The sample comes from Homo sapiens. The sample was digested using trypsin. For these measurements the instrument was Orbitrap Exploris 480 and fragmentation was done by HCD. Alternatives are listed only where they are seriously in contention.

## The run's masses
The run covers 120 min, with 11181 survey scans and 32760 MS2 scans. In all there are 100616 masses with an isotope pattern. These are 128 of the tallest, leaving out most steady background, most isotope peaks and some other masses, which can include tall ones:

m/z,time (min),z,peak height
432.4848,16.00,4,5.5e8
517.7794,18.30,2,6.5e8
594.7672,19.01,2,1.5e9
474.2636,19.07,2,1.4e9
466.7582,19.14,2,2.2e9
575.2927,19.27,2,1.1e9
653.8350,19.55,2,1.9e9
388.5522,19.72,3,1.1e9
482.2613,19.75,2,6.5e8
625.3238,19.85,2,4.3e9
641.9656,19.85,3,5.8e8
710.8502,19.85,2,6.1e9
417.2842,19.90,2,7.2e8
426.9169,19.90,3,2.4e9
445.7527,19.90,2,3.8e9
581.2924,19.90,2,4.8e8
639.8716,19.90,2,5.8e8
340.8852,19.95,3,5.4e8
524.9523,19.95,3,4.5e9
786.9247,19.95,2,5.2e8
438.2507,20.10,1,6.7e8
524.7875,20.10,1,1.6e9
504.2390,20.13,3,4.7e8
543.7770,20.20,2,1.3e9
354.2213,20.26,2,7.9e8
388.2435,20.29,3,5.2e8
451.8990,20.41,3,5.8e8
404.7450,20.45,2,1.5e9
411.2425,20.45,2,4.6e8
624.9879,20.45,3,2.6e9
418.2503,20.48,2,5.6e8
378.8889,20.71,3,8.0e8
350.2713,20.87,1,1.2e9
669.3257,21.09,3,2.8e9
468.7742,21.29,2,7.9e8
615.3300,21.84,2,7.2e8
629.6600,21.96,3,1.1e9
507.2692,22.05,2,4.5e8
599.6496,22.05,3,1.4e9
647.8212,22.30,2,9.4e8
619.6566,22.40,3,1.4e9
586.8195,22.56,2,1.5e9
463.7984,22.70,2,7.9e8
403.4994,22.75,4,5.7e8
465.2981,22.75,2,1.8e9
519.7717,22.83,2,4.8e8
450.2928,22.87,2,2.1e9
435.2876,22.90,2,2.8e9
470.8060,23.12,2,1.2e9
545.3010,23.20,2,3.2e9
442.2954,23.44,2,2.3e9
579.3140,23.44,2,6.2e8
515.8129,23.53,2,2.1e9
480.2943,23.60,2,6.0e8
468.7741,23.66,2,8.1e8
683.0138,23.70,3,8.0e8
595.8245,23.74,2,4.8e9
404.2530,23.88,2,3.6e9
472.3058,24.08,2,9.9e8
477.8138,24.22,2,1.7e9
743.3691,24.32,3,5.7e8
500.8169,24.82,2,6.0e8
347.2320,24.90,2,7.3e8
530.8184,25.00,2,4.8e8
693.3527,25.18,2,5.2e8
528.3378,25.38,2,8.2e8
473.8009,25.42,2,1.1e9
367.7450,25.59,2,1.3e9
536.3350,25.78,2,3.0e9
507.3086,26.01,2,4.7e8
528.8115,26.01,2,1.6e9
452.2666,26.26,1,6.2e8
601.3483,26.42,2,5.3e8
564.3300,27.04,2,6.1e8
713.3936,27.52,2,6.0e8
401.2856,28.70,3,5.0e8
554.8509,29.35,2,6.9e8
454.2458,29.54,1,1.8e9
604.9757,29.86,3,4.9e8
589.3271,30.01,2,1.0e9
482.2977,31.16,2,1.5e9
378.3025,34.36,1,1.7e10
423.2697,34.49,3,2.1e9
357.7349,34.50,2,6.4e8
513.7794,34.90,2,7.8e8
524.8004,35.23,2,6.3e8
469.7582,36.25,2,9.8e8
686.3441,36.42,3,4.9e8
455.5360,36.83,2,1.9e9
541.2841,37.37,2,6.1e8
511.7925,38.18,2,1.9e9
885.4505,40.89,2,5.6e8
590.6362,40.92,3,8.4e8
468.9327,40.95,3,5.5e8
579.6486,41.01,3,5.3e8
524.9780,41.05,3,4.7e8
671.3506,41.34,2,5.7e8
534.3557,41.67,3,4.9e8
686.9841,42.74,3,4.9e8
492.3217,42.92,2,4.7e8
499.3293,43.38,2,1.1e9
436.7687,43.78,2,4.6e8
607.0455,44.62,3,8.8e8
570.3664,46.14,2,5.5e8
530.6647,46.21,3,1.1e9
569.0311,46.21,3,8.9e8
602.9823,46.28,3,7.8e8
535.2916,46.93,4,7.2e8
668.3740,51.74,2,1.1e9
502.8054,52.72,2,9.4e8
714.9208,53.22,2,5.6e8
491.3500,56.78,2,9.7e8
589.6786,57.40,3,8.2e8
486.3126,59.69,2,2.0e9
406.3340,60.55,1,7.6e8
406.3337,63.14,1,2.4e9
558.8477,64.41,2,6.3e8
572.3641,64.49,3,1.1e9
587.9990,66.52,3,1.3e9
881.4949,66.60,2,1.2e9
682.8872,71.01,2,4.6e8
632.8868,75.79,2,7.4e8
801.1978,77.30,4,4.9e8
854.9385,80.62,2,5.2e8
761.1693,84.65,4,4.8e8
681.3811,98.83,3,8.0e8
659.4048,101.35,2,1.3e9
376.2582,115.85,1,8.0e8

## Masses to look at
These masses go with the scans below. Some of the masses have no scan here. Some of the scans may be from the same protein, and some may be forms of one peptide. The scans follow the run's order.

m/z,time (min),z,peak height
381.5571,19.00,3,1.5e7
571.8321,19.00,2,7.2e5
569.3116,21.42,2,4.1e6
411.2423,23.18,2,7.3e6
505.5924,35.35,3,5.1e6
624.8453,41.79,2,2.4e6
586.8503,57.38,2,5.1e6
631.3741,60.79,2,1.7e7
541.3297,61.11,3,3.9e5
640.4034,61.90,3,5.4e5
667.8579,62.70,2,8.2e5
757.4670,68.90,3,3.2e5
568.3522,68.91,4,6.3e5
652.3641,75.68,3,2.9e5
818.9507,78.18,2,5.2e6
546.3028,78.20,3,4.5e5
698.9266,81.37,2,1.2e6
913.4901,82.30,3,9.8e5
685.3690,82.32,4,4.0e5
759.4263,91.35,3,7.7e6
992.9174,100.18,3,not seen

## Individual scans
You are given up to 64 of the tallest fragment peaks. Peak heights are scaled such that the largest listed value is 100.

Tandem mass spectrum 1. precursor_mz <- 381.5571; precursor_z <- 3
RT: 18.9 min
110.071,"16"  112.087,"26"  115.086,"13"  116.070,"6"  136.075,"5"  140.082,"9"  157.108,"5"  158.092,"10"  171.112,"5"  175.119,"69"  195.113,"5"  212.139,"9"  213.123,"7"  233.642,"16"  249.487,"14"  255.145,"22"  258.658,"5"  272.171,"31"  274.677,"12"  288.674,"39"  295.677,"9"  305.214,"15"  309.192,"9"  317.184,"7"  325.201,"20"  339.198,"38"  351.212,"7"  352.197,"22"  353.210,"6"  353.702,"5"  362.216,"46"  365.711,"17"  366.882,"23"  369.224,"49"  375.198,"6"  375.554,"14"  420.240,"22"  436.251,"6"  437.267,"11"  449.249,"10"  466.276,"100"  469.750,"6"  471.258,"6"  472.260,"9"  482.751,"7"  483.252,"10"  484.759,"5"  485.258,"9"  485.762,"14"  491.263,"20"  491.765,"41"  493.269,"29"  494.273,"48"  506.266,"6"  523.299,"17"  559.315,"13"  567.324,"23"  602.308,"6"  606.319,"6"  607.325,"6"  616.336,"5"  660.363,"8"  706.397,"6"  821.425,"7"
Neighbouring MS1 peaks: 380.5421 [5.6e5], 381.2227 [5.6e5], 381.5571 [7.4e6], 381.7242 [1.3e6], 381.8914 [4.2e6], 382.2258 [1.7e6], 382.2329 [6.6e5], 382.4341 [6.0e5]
Possible identities:
1. (tmtpro)-DRTPPPR - secure, 99%
From: Putative ribosomal protein eS26-like (RPS26P11, Q5JNZ5) (or a close relative)
Annotation:
y4+ 466.28
y1+ 175.12
y3+ 369.22
y6++ 362.22
b2++ 288.67
b3++ 339.20
y2+ 272.17
imm(R-NH3) 112.09
y5+ 567.32
b1+ 420.24
y3-NH3+ 352.20
y2-NH3+ 255.15
y4++ 233.64
tag ion 305.21
p-H2O+++ 375.55
b2-NH3+ 559.32
y1-NH3+ 158.09
y4-NH3+ 449.25
b3-NH3+ 660.36
y3-H2O+ 351.21
y6-NH3+ 706.40
y6-H2O++ 353.21
b5++ 436.25
y1-H2O+ 157.11
y6-NH3++ 353.70
internal PP 195.11

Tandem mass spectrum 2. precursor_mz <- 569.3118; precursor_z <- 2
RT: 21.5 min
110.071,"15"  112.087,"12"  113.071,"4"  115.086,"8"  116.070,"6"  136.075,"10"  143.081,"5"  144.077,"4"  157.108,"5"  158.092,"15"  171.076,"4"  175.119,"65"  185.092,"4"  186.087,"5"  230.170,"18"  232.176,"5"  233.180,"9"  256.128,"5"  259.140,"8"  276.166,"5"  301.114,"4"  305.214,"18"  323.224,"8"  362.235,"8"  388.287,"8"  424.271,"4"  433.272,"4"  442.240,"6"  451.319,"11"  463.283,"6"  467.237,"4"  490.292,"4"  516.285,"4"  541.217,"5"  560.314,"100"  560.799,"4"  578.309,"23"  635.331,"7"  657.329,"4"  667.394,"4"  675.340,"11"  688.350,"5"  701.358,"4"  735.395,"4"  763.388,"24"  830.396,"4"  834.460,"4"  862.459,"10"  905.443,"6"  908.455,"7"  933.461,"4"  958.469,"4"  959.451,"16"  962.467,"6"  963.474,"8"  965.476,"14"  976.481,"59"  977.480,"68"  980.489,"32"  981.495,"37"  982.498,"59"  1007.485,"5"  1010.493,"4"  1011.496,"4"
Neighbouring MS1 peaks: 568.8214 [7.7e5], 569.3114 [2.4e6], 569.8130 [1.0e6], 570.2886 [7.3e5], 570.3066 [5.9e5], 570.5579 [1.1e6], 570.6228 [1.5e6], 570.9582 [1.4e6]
Possible identities:
1. (tmtpro)-GTN(deam)GQVTR - secure, 99%
From: Polyadenylate-binding protein-interacting protein 1 (PAIP1, Q9H074)
Annotation:
y5+ 560.31
y1+ 175.12
b5+ 763.39
b3+ 578.31
tag ion 305.21
y1-NH3+ 158.09
imm(R-NH3) 112.09
y6+ 675.34
b6+ 862.46
y2-NH3+ 259.14
b1+ 362.24
b4+ 635.33
b2+ 463.28
y2+ 276.17
y1-H2O+ 157.11
p-NH3++ 560.80
a6+ 834.46
internal N(deam)GQ 301.11
a5+ 735.40
y6-H2O+ 657.33

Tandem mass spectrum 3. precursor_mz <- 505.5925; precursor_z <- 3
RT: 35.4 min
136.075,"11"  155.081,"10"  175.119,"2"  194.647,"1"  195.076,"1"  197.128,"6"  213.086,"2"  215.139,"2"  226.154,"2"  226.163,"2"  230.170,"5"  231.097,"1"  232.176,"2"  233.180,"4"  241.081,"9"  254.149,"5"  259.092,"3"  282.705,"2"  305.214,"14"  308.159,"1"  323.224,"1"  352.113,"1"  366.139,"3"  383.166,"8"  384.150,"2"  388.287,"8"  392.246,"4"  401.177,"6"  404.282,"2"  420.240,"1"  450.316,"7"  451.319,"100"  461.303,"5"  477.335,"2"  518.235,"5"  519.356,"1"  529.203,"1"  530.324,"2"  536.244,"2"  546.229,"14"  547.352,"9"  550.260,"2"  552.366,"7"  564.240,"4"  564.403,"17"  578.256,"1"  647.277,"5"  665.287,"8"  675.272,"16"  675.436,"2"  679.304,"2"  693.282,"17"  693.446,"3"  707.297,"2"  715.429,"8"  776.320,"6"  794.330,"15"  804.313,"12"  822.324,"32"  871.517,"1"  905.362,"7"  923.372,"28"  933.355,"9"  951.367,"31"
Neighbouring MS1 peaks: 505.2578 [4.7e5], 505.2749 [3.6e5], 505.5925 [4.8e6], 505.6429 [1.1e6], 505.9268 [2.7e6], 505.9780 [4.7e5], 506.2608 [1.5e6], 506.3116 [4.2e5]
Possible identities:
1. EDRYEEEIK(tmtpro) - secure, 99%
From: Tropomyosin alpha-1 chain (TPM1, P09493)
Annotation:
y1+ 451.32
b6+ 822.32
b7+ 951.37
a7+ 923.37
y2+ 564.40
b5+ 693.28
b5-H2O+ 675.27
a6+ 794.33
b4-H2O+ 546.23
tag ion 305.21
b6-H2O+ 804.31
imm(Y) 136.08
internal EE-H2O 241.08
b7-H2O+ 933.36
b3-H2O+ 383.17
a5+ 665.29
b3+ 401.18
b4+ 564.24
internal EE 259.09
y3+ 693.45
y3-H2O+ 675.44
y2++ 282.71
a4+ 536.24
y1++ 226.16
b3-NH3+ 384.15
internal RYEE 578.26
internal EE-CO 231.10

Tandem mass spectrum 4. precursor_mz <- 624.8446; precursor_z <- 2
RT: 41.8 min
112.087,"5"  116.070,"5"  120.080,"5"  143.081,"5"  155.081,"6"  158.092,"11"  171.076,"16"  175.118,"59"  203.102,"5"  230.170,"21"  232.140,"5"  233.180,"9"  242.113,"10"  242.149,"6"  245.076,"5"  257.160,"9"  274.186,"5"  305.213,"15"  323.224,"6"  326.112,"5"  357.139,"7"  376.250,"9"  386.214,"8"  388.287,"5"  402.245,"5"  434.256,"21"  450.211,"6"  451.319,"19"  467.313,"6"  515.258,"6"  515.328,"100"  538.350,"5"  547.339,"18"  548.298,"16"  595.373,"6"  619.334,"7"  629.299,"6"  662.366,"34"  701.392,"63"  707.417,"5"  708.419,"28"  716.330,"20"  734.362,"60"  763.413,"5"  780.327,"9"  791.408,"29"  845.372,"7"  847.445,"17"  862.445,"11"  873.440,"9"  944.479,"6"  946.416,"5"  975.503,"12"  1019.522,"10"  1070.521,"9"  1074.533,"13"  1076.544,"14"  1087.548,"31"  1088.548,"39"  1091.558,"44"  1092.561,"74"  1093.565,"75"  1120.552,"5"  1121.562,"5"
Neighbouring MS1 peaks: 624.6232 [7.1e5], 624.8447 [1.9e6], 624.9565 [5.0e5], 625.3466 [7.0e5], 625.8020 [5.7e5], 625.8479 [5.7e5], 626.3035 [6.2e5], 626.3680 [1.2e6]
Possible identities:
1. (tmtpro)-AGDADLQVR - secure, 99%
From: Carbohydrate sulfotransferase 14 (CHST14, Q8NCH0)
Annotation:
y4+ 515.33
y6+ 701.39
b5+ 734.36
y1+ 175.12
b6+ 847.45
b3+ 548.30
tag ion 305.21
b7+ 975.50
y1-NH3+ 158.09
y8+ 873.44
b1+ 376.25
y2-NH3+ 257.16
b4+ 619.33
imm(R-NH3) 112.09
y2+ 274.19
y3+ 402.25

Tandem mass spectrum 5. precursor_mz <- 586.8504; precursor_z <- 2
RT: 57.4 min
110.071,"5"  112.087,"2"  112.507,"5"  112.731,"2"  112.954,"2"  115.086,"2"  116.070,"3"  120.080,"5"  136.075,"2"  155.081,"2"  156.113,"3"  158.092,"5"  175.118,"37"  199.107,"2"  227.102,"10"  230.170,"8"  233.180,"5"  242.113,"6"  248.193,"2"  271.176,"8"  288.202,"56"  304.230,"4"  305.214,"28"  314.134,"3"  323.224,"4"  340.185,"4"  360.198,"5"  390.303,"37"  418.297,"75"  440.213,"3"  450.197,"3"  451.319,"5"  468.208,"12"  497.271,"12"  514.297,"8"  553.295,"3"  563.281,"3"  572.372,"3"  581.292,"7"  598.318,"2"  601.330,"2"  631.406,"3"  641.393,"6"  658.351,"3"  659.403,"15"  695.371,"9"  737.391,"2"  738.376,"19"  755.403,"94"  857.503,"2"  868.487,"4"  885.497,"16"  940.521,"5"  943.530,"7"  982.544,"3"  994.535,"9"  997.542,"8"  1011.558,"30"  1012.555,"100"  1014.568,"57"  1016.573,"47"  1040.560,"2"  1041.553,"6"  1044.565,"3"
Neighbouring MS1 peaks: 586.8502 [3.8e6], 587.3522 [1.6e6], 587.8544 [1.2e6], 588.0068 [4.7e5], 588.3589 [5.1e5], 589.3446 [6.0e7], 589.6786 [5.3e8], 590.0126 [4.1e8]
Possible identities:
1. (tmtpro)-IPGSPEIR - secure, 99%
From: Insulin-like growth factor-binding protein 1 (IGFBP1, P08833)
Annotation:
y7+ 755.40
b1+ 418.30
y2+ 288.20
y1+ 175.12
a1+ 390.30
tag ion 305.21
y7-NH3+ 738.38
b6+ 885.50
b4+ 659.40
internal PGSPE 468.21
y4-NH3+ 497.27
internal PE 227.10
y4+ 514.30
y2-NH3+ 271.18
internal PGSPEI 581.29
b4-H2O+ 641.39
internal PGS 242.11
y1-NH3+ 158.09
internal PEI 340.19
b3+ 572.37
y6+ 658.35
internal SPE 314.13
a4+ 631.41
y5+ 601.33
internal PE-CO 199.11
a6+ 857.50
imm(R-NH3) 112.09
y7-H2O+ 737.39
internal PG 155.08

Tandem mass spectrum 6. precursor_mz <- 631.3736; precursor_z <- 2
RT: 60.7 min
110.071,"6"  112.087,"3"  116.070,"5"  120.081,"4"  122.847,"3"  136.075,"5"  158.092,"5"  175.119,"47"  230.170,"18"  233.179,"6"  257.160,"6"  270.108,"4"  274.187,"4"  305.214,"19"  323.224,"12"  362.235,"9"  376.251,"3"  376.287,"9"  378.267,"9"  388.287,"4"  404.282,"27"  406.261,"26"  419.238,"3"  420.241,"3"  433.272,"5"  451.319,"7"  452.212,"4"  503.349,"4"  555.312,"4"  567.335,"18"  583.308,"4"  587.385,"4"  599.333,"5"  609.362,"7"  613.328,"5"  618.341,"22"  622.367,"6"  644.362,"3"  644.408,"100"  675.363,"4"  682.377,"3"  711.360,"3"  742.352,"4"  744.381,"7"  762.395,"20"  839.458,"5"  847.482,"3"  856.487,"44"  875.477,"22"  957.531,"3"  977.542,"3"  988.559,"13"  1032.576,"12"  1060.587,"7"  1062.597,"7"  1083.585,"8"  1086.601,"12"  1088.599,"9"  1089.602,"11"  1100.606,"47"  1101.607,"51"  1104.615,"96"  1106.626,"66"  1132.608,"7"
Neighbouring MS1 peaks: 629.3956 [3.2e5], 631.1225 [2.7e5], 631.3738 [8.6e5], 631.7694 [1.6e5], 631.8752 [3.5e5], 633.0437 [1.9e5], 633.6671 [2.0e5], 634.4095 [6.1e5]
Possible identities:
1. (tmtpro)-TPDGSLLVR - secure, 99%
From: IgGFc-binding protein (FCGBP, Q9Y6R7)
Annotation:
y6+ 644.41
y1+ 175.12
y8+ 856.49
b1+ 406.26
b6+ 875.48
b3+ 618.34
b5+ 762.40
tag ion 305.21
b7+ 988.56
a1+ 378.27
b5-H2O+ 744.38
p-H2O++ 622.37
y2-NH3+ 257.16
y8-NH3+ 839.46
y1-NH3+ 158.09
internal PDG 270.11
y2+ 274.19
y5+ 587.39
b4+ 675.36
internal PDGSLL 583.31
imm(R-NH3) 112.09
a6+ 847.48

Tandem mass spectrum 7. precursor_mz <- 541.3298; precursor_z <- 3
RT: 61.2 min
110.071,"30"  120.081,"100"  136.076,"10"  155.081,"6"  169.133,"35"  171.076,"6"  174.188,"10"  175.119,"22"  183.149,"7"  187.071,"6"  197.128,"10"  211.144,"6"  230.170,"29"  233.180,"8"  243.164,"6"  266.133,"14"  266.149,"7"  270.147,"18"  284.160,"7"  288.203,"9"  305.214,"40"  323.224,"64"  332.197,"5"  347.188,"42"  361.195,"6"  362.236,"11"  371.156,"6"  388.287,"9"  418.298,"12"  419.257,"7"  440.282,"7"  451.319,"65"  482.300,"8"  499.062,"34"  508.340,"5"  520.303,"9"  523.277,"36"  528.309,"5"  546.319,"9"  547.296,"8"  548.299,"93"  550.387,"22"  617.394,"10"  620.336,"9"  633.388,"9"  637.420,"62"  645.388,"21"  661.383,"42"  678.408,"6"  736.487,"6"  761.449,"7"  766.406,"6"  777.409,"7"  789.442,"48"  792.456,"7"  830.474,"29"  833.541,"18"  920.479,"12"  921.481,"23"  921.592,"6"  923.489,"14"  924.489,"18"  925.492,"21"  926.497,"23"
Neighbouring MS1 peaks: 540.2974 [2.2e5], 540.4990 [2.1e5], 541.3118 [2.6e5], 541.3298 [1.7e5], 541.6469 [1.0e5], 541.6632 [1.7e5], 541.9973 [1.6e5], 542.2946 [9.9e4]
Possible identities:
1. (tmtpro)-GGEIQPVSVK(tmtpro) - secure, 99%
From: 10 kDa heat shock protein, mitochondrial (HSPE1, P61604)
Annotation:
b3+ 548.30
y1+ 451.32
y3+ 637.42
b5+ 789.44
b4+ 661.38
tag ion 305.21
y2+ 550.39
y5+ 833.54
b1+ 362.24
a4+ 633.39
a3+ 520.30
b2+ 419.26
a5+ 761.45
internal PVS-H2O 266.15
internal PVS 284.16
y4+ 736.49

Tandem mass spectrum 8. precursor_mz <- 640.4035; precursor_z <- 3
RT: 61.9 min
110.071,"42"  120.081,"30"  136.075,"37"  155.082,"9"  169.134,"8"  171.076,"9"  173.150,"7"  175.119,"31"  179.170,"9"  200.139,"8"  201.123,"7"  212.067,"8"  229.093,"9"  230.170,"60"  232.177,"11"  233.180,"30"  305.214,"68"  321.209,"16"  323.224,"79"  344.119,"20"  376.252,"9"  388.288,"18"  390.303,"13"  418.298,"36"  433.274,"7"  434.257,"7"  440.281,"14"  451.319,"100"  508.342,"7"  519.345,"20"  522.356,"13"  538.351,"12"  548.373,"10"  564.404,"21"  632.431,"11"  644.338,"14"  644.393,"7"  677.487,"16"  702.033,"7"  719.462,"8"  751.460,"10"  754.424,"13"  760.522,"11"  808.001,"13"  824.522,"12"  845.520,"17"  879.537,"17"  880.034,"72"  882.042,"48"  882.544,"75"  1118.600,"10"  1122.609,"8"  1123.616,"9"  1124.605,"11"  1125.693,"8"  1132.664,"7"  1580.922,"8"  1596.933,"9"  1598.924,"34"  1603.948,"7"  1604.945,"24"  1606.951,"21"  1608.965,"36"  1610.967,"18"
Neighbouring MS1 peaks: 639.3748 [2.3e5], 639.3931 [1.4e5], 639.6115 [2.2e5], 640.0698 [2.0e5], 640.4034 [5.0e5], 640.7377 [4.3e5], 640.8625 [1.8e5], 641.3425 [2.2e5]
Possible identities:
1. (tmtpro)-LTITK(tmtpro)DTSK(tmtpro) - probable, 85%
From: Immunoglobulin heavy variable 2-5 (IGHV2-5, P01817)
Annotation:
y1+ 451.32
tag ion 305.21
b1+ 418.30
b2+ 519.35
a1+ 390.30
y4+ 754.42
y2+ 538.35
b3+ 632.43
y8++ 751.46
y6++ 644.39

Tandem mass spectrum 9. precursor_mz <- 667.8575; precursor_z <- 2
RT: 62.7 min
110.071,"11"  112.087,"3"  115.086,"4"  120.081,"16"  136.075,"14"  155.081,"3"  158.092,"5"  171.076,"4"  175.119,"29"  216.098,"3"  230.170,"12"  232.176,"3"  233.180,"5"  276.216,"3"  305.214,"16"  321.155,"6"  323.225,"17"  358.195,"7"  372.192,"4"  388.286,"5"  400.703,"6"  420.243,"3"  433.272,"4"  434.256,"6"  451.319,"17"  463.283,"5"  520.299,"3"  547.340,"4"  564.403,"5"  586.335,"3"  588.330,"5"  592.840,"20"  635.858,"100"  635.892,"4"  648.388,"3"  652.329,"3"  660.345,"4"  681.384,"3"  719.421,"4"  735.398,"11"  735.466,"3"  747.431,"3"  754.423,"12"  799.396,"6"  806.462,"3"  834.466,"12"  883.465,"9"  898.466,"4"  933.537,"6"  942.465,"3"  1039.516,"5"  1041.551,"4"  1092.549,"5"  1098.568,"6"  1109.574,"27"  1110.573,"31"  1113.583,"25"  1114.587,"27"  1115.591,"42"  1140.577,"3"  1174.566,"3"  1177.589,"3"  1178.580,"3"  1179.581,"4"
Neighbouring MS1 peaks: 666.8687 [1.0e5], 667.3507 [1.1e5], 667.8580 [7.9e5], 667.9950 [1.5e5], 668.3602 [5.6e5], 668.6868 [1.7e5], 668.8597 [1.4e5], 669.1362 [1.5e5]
Possible identities:
1. (tmtpro)-M(ox)EAFVVYR - secure, 99%
From: Prostaglandin reductase 1 (PTGR1, Q14914)
Annotation:
p-CH4SO++ 635.86
y1+ 175.12
tag ion 305.21
imm(F) 120.08
imm(Y) 136.08
b5-CH4SO+ 834.47
y6+ 754.42
b4-CH4SO+ 735.40
y7+ 883.47
b4+ 799.40
b6-CH4SO+ 933.54
y2-NH3+ 321.16
y1-NH3+ 158.09
b3-CH4SO+ 588.33
b5+ 898.47
imm(R-NH3) 112.09
b3+ 652.33

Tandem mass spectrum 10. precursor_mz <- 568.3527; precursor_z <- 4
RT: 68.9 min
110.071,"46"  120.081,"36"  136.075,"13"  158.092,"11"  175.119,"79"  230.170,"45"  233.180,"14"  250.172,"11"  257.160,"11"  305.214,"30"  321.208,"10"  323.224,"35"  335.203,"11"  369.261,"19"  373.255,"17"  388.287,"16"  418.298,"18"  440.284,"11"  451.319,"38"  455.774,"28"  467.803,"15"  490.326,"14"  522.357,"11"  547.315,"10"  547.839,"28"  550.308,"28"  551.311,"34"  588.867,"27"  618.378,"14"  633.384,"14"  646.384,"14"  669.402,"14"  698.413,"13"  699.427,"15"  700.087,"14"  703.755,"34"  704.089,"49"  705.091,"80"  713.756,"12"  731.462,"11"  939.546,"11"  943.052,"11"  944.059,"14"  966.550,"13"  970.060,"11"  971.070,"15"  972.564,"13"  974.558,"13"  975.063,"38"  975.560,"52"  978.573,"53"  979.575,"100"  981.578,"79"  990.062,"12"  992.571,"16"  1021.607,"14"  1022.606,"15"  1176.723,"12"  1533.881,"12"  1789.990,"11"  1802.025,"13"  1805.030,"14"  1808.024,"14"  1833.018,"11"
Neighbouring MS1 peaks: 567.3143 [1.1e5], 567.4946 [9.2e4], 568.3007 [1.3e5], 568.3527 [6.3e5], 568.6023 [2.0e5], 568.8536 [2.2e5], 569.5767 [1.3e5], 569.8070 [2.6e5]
Possible identities:
1. (tmtpro)-K(tmtpro)IEDLEK(tmtpro)EVVR - secure, 99%
From: PRKC apoptosis WT1 regulator protein (PAWR, Q96IZ0)
Annotation:
y1+ 175.12
tag ion 305.21
b4++ 547.84
y7++ 588.87
b1++ 369.26
y3+ 373.26
b10+++ 699.43
y5++ 467.80
b8+++ 633.38
b3++ 490.33
y8++ 646.38
y10+ 1533.88
y7+ 1176.72
y2-NH3+ 257.16
y1-NH3+ 158.09

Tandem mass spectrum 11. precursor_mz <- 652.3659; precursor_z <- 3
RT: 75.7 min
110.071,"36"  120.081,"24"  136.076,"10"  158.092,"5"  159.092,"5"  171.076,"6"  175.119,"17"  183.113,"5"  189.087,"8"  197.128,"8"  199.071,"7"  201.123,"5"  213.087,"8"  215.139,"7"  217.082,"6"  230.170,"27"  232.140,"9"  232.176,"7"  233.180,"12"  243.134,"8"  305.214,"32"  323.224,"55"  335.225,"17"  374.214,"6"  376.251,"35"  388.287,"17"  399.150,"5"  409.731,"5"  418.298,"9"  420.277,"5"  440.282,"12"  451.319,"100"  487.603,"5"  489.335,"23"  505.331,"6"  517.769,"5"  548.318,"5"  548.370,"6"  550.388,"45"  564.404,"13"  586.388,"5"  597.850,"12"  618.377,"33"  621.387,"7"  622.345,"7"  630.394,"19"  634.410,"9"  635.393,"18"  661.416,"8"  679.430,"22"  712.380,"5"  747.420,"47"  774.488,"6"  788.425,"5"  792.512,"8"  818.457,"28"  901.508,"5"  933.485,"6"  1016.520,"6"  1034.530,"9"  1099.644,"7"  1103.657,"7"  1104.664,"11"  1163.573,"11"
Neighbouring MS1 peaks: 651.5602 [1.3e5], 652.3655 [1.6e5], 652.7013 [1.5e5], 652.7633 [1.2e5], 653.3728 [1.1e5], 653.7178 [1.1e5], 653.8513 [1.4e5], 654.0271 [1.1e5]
Possible identities:
1. (tmtpro)-ALEEAN(deam)TELEVK(tmtpro) - secure, 99%
From: Keratin, type I cytoskeletal 17 (KRT17, Q04695) (or a close relative), a common contaminant
Annotation:
y1+ 451.32
b4+ 747.42
y2+ 550.39
b1+ 376.25
b3+ 618.38
tag ion 305.21
b5+ 818.46
b2+ 489.34
y3+ 679.43
b8+ 1163.57
b7+ 1034.53
internal N(deam)T-CO 189.09
y4+ 792.51
internal LE 243.13
y3-H2O+ 661.42
internal LE-CO 215.14
internal N(deam)T-H2O 199.07
b7-H2O+ 1016.52
internal N(deam)T 217.08
b6+ 933.49

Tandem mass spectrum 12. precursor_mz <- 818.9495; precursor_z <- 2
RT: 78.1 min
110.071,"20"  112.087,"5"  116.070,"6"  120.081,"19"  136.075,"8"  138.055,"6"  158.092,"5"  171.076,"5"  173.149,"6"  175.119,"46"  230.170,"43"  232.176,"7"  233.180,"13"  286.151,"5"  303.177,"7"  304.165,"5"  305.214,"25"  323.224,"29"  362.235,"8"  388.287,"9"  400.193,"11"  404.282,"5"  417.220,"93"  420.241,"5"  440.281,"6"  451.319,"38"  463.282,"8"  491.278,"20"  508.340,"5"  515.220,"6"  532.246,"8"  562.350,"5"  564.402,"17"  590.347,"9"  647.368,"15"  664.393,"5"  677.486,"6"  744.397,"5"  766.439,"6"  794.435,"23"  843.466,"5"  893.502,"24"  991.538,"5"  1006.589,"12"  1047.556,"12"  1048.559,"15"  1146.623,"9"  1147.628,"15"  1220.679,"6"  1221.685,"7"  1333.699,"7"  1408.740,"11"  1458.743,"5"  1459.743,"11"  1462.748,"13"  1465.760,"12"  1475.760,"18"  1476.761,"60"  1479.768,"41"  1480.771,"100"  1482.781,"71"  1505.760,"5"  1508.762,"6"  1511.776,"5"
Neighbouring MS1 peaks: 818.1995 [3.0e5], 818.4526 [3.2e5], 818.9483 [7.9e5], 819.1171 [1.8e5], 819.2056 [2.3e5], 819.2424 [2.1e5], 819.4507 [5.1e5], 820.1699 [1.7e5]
Possible identities:
1. (tmtpro)-GEVGFVLVDNQR - secure, 99%
From: IgGFc-binding protein (FCGBP, Q9Y6R7)
Annotation:
y3+ 417.22
y1+ 175.12
tag ion 305.21
b6+ 893.50
b5+ 794.44
b2+ 491.28
imm(F) 120.08
b4+ 647.37
y9+ M+1 1048.56
y9+ 1047.56
b7+ 1006.59
y3-NH3+ 400.19
y10+ 1146.62
b3+ 590.35
y4+ 532.25
b1+ 362.24
a2+ 463.28
y2+ 303.18
b9+ M+1 1221.69
b9+ 1220.68
y4-NH3+ 515.22
a5+ 766.44
y1-NH3+ 158.09
y2-NH3+ 286.15
imm(R-NH3) 112.09
y7+ 843.47
y6+ 744.40
internal VGF 304.17
a3+ 562.35

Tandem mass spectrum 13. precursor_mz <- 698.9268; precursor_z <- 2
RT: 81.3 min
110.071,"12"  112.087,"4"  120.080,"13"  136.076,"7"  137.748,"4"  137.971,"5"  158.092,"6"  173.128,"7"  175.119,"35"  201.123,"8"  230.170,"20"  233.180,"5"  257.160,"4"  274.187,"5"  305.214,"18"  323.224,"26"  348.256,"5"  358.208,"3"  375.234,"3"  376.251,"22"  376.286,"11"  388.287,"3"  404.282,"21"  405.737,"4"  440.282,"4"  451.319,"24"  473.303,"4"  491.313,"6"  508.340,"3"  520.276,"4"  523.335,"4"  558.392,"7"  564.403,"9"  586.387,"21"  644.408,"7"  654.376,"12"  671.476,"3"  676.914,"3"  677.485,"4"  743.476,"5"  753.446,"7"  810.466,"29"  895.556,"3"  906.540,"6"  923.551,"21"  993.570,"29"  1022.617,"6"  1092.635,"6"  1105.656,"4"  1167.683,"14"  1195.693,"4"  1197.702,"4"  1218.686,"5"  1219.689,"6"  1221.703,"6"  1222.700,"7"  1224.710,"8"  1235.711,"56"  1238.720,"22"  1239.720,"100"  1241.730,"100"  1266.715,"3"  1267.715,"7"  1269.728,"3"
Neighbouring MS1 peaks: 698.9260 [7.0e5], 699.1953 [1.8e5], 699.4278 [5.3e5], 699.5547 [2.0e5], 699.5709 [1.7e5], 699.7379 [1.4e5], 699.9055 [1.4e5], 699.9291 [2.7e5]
Possible identities:
1. (tmtpro)-VSYVGLVTVR - secure, 99%
From: IgGFc-binding protein (FCGBP, Q9Y6R7)
Annotation:
y1+ 175.12
y9+ 993.57
b5+ 810.47
b1+ 404.28
b6+ 923.55
tag ion 305.21
b3+ 654.38
a1+ 376.29
b4+ 753.45
imm(Y) 136.08
y6+ 644.41
b2+ 491.31
b7+ 1022.62
y8+ 906.54
y1-NH3+ 158.09
y7+ 743.48
y2+ 274.19
b2-H2O+ 473.30
y2-NH3+ 257.16
imm(R-NH3) 112.09
b8-H2O+ 1105.66
y3+ 375.23
y3-NH3+ 358.21
a6+ 895.56

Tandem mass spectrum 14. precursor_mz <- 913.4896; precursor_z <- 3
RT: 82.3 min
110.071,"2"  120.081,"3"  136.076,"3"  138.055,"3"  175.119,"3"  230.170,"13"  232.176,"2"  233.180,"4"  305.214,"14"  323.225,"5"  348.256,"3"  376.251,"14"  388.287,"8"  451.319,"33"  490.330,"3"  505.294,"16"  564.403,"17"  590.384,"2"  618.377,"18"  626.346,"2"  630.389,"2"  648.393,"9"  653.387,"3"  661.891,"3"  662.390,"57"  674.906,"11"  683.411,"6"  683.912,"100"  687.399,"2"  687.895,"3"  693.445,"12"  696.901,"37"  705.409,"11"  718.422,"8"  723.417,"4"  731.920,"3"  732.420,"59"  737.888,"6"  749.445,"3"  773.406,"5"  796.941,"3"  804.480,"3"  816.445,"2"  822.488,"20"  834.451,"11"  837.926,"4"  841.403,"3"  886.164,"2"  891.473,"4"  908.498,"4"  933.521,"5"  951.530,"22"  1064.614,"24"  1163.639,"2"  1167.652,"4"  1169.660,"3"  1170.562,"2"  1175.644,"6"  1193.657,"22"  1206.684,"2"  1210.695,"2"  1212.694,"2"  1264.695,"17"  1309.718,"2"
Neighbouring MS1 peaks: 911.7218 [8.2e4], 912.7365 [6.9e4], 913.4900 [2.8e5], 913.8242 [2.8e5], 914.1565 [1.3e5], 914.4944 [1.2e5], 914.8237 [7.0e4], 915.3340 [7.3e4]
Possible identities:
1. (tmtpro)-AELSEGK(tmtpro)C(triox)AELEEELK(tmtpro) - probable, 90%
From: Tropomyosin alpha-1 chain (TPM1, P09493)
Annotation:
b7++ 662.39
y1+ 451.32
y6+ 1064.61
y5+ 951.53
y7+ 1193.66
y4+ 822.49
b3+ 618.38
y2+ 564.40
y8+ 1264.70
b2+ 505.29
tag ion 305.21
b1+ 376.25
y3+ 693.45
b4+ 705.41
b5+ 834.45
y7-H2O+ 1175.64
b8++ 737.89
y5-H2O+ 933.52
b9++ 773.41
b6+ 891.47
b10++ 837.93
internal GK(tmtpro) 490.33
a1+ 348.26
y4-H2O+ 804.48
b7-H2O++ 653.39
b5-H2O+ 816.45
b4-H2O+ 687.40
a3+ 590.38

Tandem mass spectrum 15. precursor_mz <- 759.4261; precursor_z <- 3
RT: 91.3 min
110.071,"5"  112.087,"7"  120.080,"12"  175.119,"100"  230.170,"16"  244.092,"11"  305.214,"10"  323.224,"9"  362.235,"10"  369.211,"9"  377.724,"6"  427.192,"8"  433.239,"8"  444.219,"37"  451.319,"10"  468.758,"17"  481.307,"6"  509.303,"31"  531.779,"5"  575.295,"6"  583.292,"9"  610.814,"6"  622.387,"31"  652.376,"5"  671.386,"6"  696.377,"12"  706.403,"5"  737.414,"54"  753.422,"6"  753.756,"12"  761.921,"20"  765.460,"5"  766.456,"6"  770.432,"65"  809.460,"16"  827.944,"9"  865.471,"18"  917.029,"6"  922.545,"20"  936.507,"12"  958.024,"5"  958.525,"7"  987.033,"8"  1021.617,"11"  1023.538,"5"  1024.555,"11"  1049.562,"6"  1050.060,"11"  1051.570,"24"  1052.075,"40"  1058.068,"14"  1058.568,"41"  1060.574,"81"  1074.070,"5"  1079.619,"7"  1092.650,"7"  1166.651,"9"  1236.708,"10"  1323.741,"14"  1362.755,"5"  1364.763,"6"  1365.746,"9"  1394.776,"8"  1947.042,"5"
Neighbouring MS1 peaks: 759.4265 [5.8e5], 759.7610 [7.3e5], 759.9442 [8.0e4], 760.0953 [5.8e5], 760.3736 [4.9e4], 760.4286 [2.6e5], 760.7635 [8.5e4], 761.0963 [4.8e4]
Possible identities:
1. (tmtpro)-GFLDQASGSAVLLLRPGDR - secure, 99%
From: Collagen alpha-1(VIII) chain (COL8A1, P27658)
Annotation:
y1+ 175.12
y15++ 770.43
b4+ 737.41
b18++ M+1 1052.08
y4+ 444.22
b2+ 509.30
b3+ 622.39
b18++ 1051.57
y8-NH3+ 922.55
y15-NH3++ 761.92
b5+ 865.47
y7-NH3+ 809.46
y13-NH3+ 1323.74
imm(F) 120.08
b6+ 936.51
y6-NH3+ 696.38
p-NH3+++ 753.76
internal DQ 244.09
y9-NH3+ 1021.62
tag ion 305.21
b1+ 362.24
y12-NH3+ 1236.71
y5-NH3+ 583.29
y16++ 827.94
y4-NH3+ 427.19
y14-NH3+ 1394.78
y18++ M+1 958.53
y10-NH3+ 1092.65
imm(R-NH3) 112.09
a2+ 481.31
p-H2O+++ 753.42
b15++ 917.03
y14++ 706.40
y18++ 958.02
b7+ 1023.54

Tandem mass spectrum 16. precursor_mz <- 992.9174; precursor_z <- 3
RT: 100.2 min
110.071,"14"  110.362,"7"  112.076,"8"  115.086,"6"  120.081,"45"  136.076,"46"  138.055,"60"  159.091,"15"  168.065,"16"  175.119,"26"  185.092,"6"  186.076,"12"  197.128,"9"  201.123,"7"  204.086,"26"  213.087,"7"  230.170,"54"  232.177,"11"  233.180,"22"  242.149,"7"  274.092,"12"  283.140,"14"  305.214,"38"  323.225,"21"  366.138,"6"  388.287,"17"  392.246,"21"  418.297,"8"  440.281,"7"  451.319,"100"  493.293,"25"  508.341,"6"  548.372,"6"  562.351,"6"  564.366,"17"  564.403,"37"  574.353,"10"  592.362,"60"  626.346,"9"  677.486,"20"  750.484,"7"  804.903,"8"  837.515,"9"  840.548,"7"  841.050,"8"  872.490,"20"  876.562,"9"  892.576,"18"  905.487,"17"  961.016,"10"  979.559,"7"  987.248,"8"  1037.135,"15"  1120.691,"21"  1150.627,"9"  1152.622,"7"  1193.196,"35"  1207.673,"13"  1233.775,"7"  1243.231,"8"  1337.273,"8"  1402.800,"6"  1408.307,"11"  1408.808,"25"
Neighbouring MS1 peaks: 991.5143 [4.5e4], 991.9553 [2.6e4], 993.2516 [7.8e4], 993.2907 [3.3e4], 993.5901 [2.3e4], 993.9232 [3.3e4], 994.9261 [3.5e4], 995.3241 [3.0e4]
Possible identities: none found

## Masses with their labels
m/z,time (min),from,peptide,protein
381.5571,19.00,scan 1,(tmtpro)-DRTPPPR,RPS26P11 (or a close relative)
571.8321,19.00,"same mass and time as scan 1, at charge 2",(tmtpro)-DRTPPPR,RPS26P11 (or a close relative)
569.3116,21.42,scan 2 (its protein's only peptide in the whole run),(tmtpro)-GTN(deam)GQVTR,PAIP1 (rests on one peptide)
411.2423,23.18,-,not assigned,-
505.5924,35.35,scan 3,EDRYEEEIK(tmtpro),TPM1
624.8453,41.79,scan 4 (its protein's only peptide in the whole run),(tmtpro)-AGDADLQVR,CHST14 (rests on one peptide)
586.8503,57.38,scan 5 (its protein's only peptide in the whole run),(tmtpro)-IPGSPEIR,IGFBP1 (rests on one peptide)
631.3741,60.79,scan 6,(tmtpro)-TPDGSLLVR,FCGBP
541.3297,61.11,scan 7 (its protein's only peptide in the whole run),(tmtpro)-GGEIQPVSVK(tmtpro),HSPE1 (rests on one peptide)
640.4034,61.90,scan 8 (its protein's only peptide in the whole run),(tmtpro)-LTITK(tmtpro)DTSK(tmtpro),IGHV2-5 (rests on one peptide)
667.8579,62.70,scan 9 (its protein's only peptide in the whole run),(tmtpro)-M(ox)EAFVVYR,PTGR1 (rests on one peptide)
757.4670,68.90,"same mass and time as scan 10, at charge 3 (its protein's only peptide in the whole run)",(tmtpro)-K(tmtpro)IEDLEK(tmtpro)EVVR,PAWR (rests on one peptide)
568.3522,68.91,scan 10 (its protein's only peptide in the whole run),(tmtpro)-K(tmtpro)IEDLEK(tmtpro)EVVR,PAWR (rests on one peptide)
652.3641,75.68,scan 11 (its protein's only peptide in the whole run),(tmtpro)-ALEEAN(deam)TELEVK(tmtpro),"KRT17 (or a close relative), a contaminant (rests on one peptide)"
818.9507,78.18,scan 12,(tmtpro)-GEVGFVLVDNQR,FCGBP
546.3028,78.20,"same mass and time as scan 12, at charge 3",(tmtpro)-GEVGFVLVDNQR,FCGBP
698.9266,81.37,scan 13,(tmtpro)-VSYVGLVTVR,FCGBP
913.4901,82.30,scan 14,(tmtpro)-AELSEGK(tmtpro)C(triox)AELEEELK(tmtpro),TPM1
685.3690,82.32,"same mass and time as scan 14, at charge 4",(tmtpro)-AELSEGK(tmtpro)C(triox)AELEEELK(tmtpro),TPM1
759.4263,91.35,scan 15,(tmtpro)-GFLDQASGSAVLLLRPGDR,COL8A1
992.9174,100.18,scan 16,not assigned,-

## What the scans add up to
- Scans 3 and 14: 2 peptides of Tropomyosin alpha-1 chain (TPM1, P09493). These scans cover residues 183-198 and 218-226 of its 284 residues.
- Scans 6, 12 and 13: 3 peptides of IgGFc-binding protein (FCGBP, Q9Y6R7). These scans cover residues 525-534, 545-556 and 5333-5341 of its 5405 residues.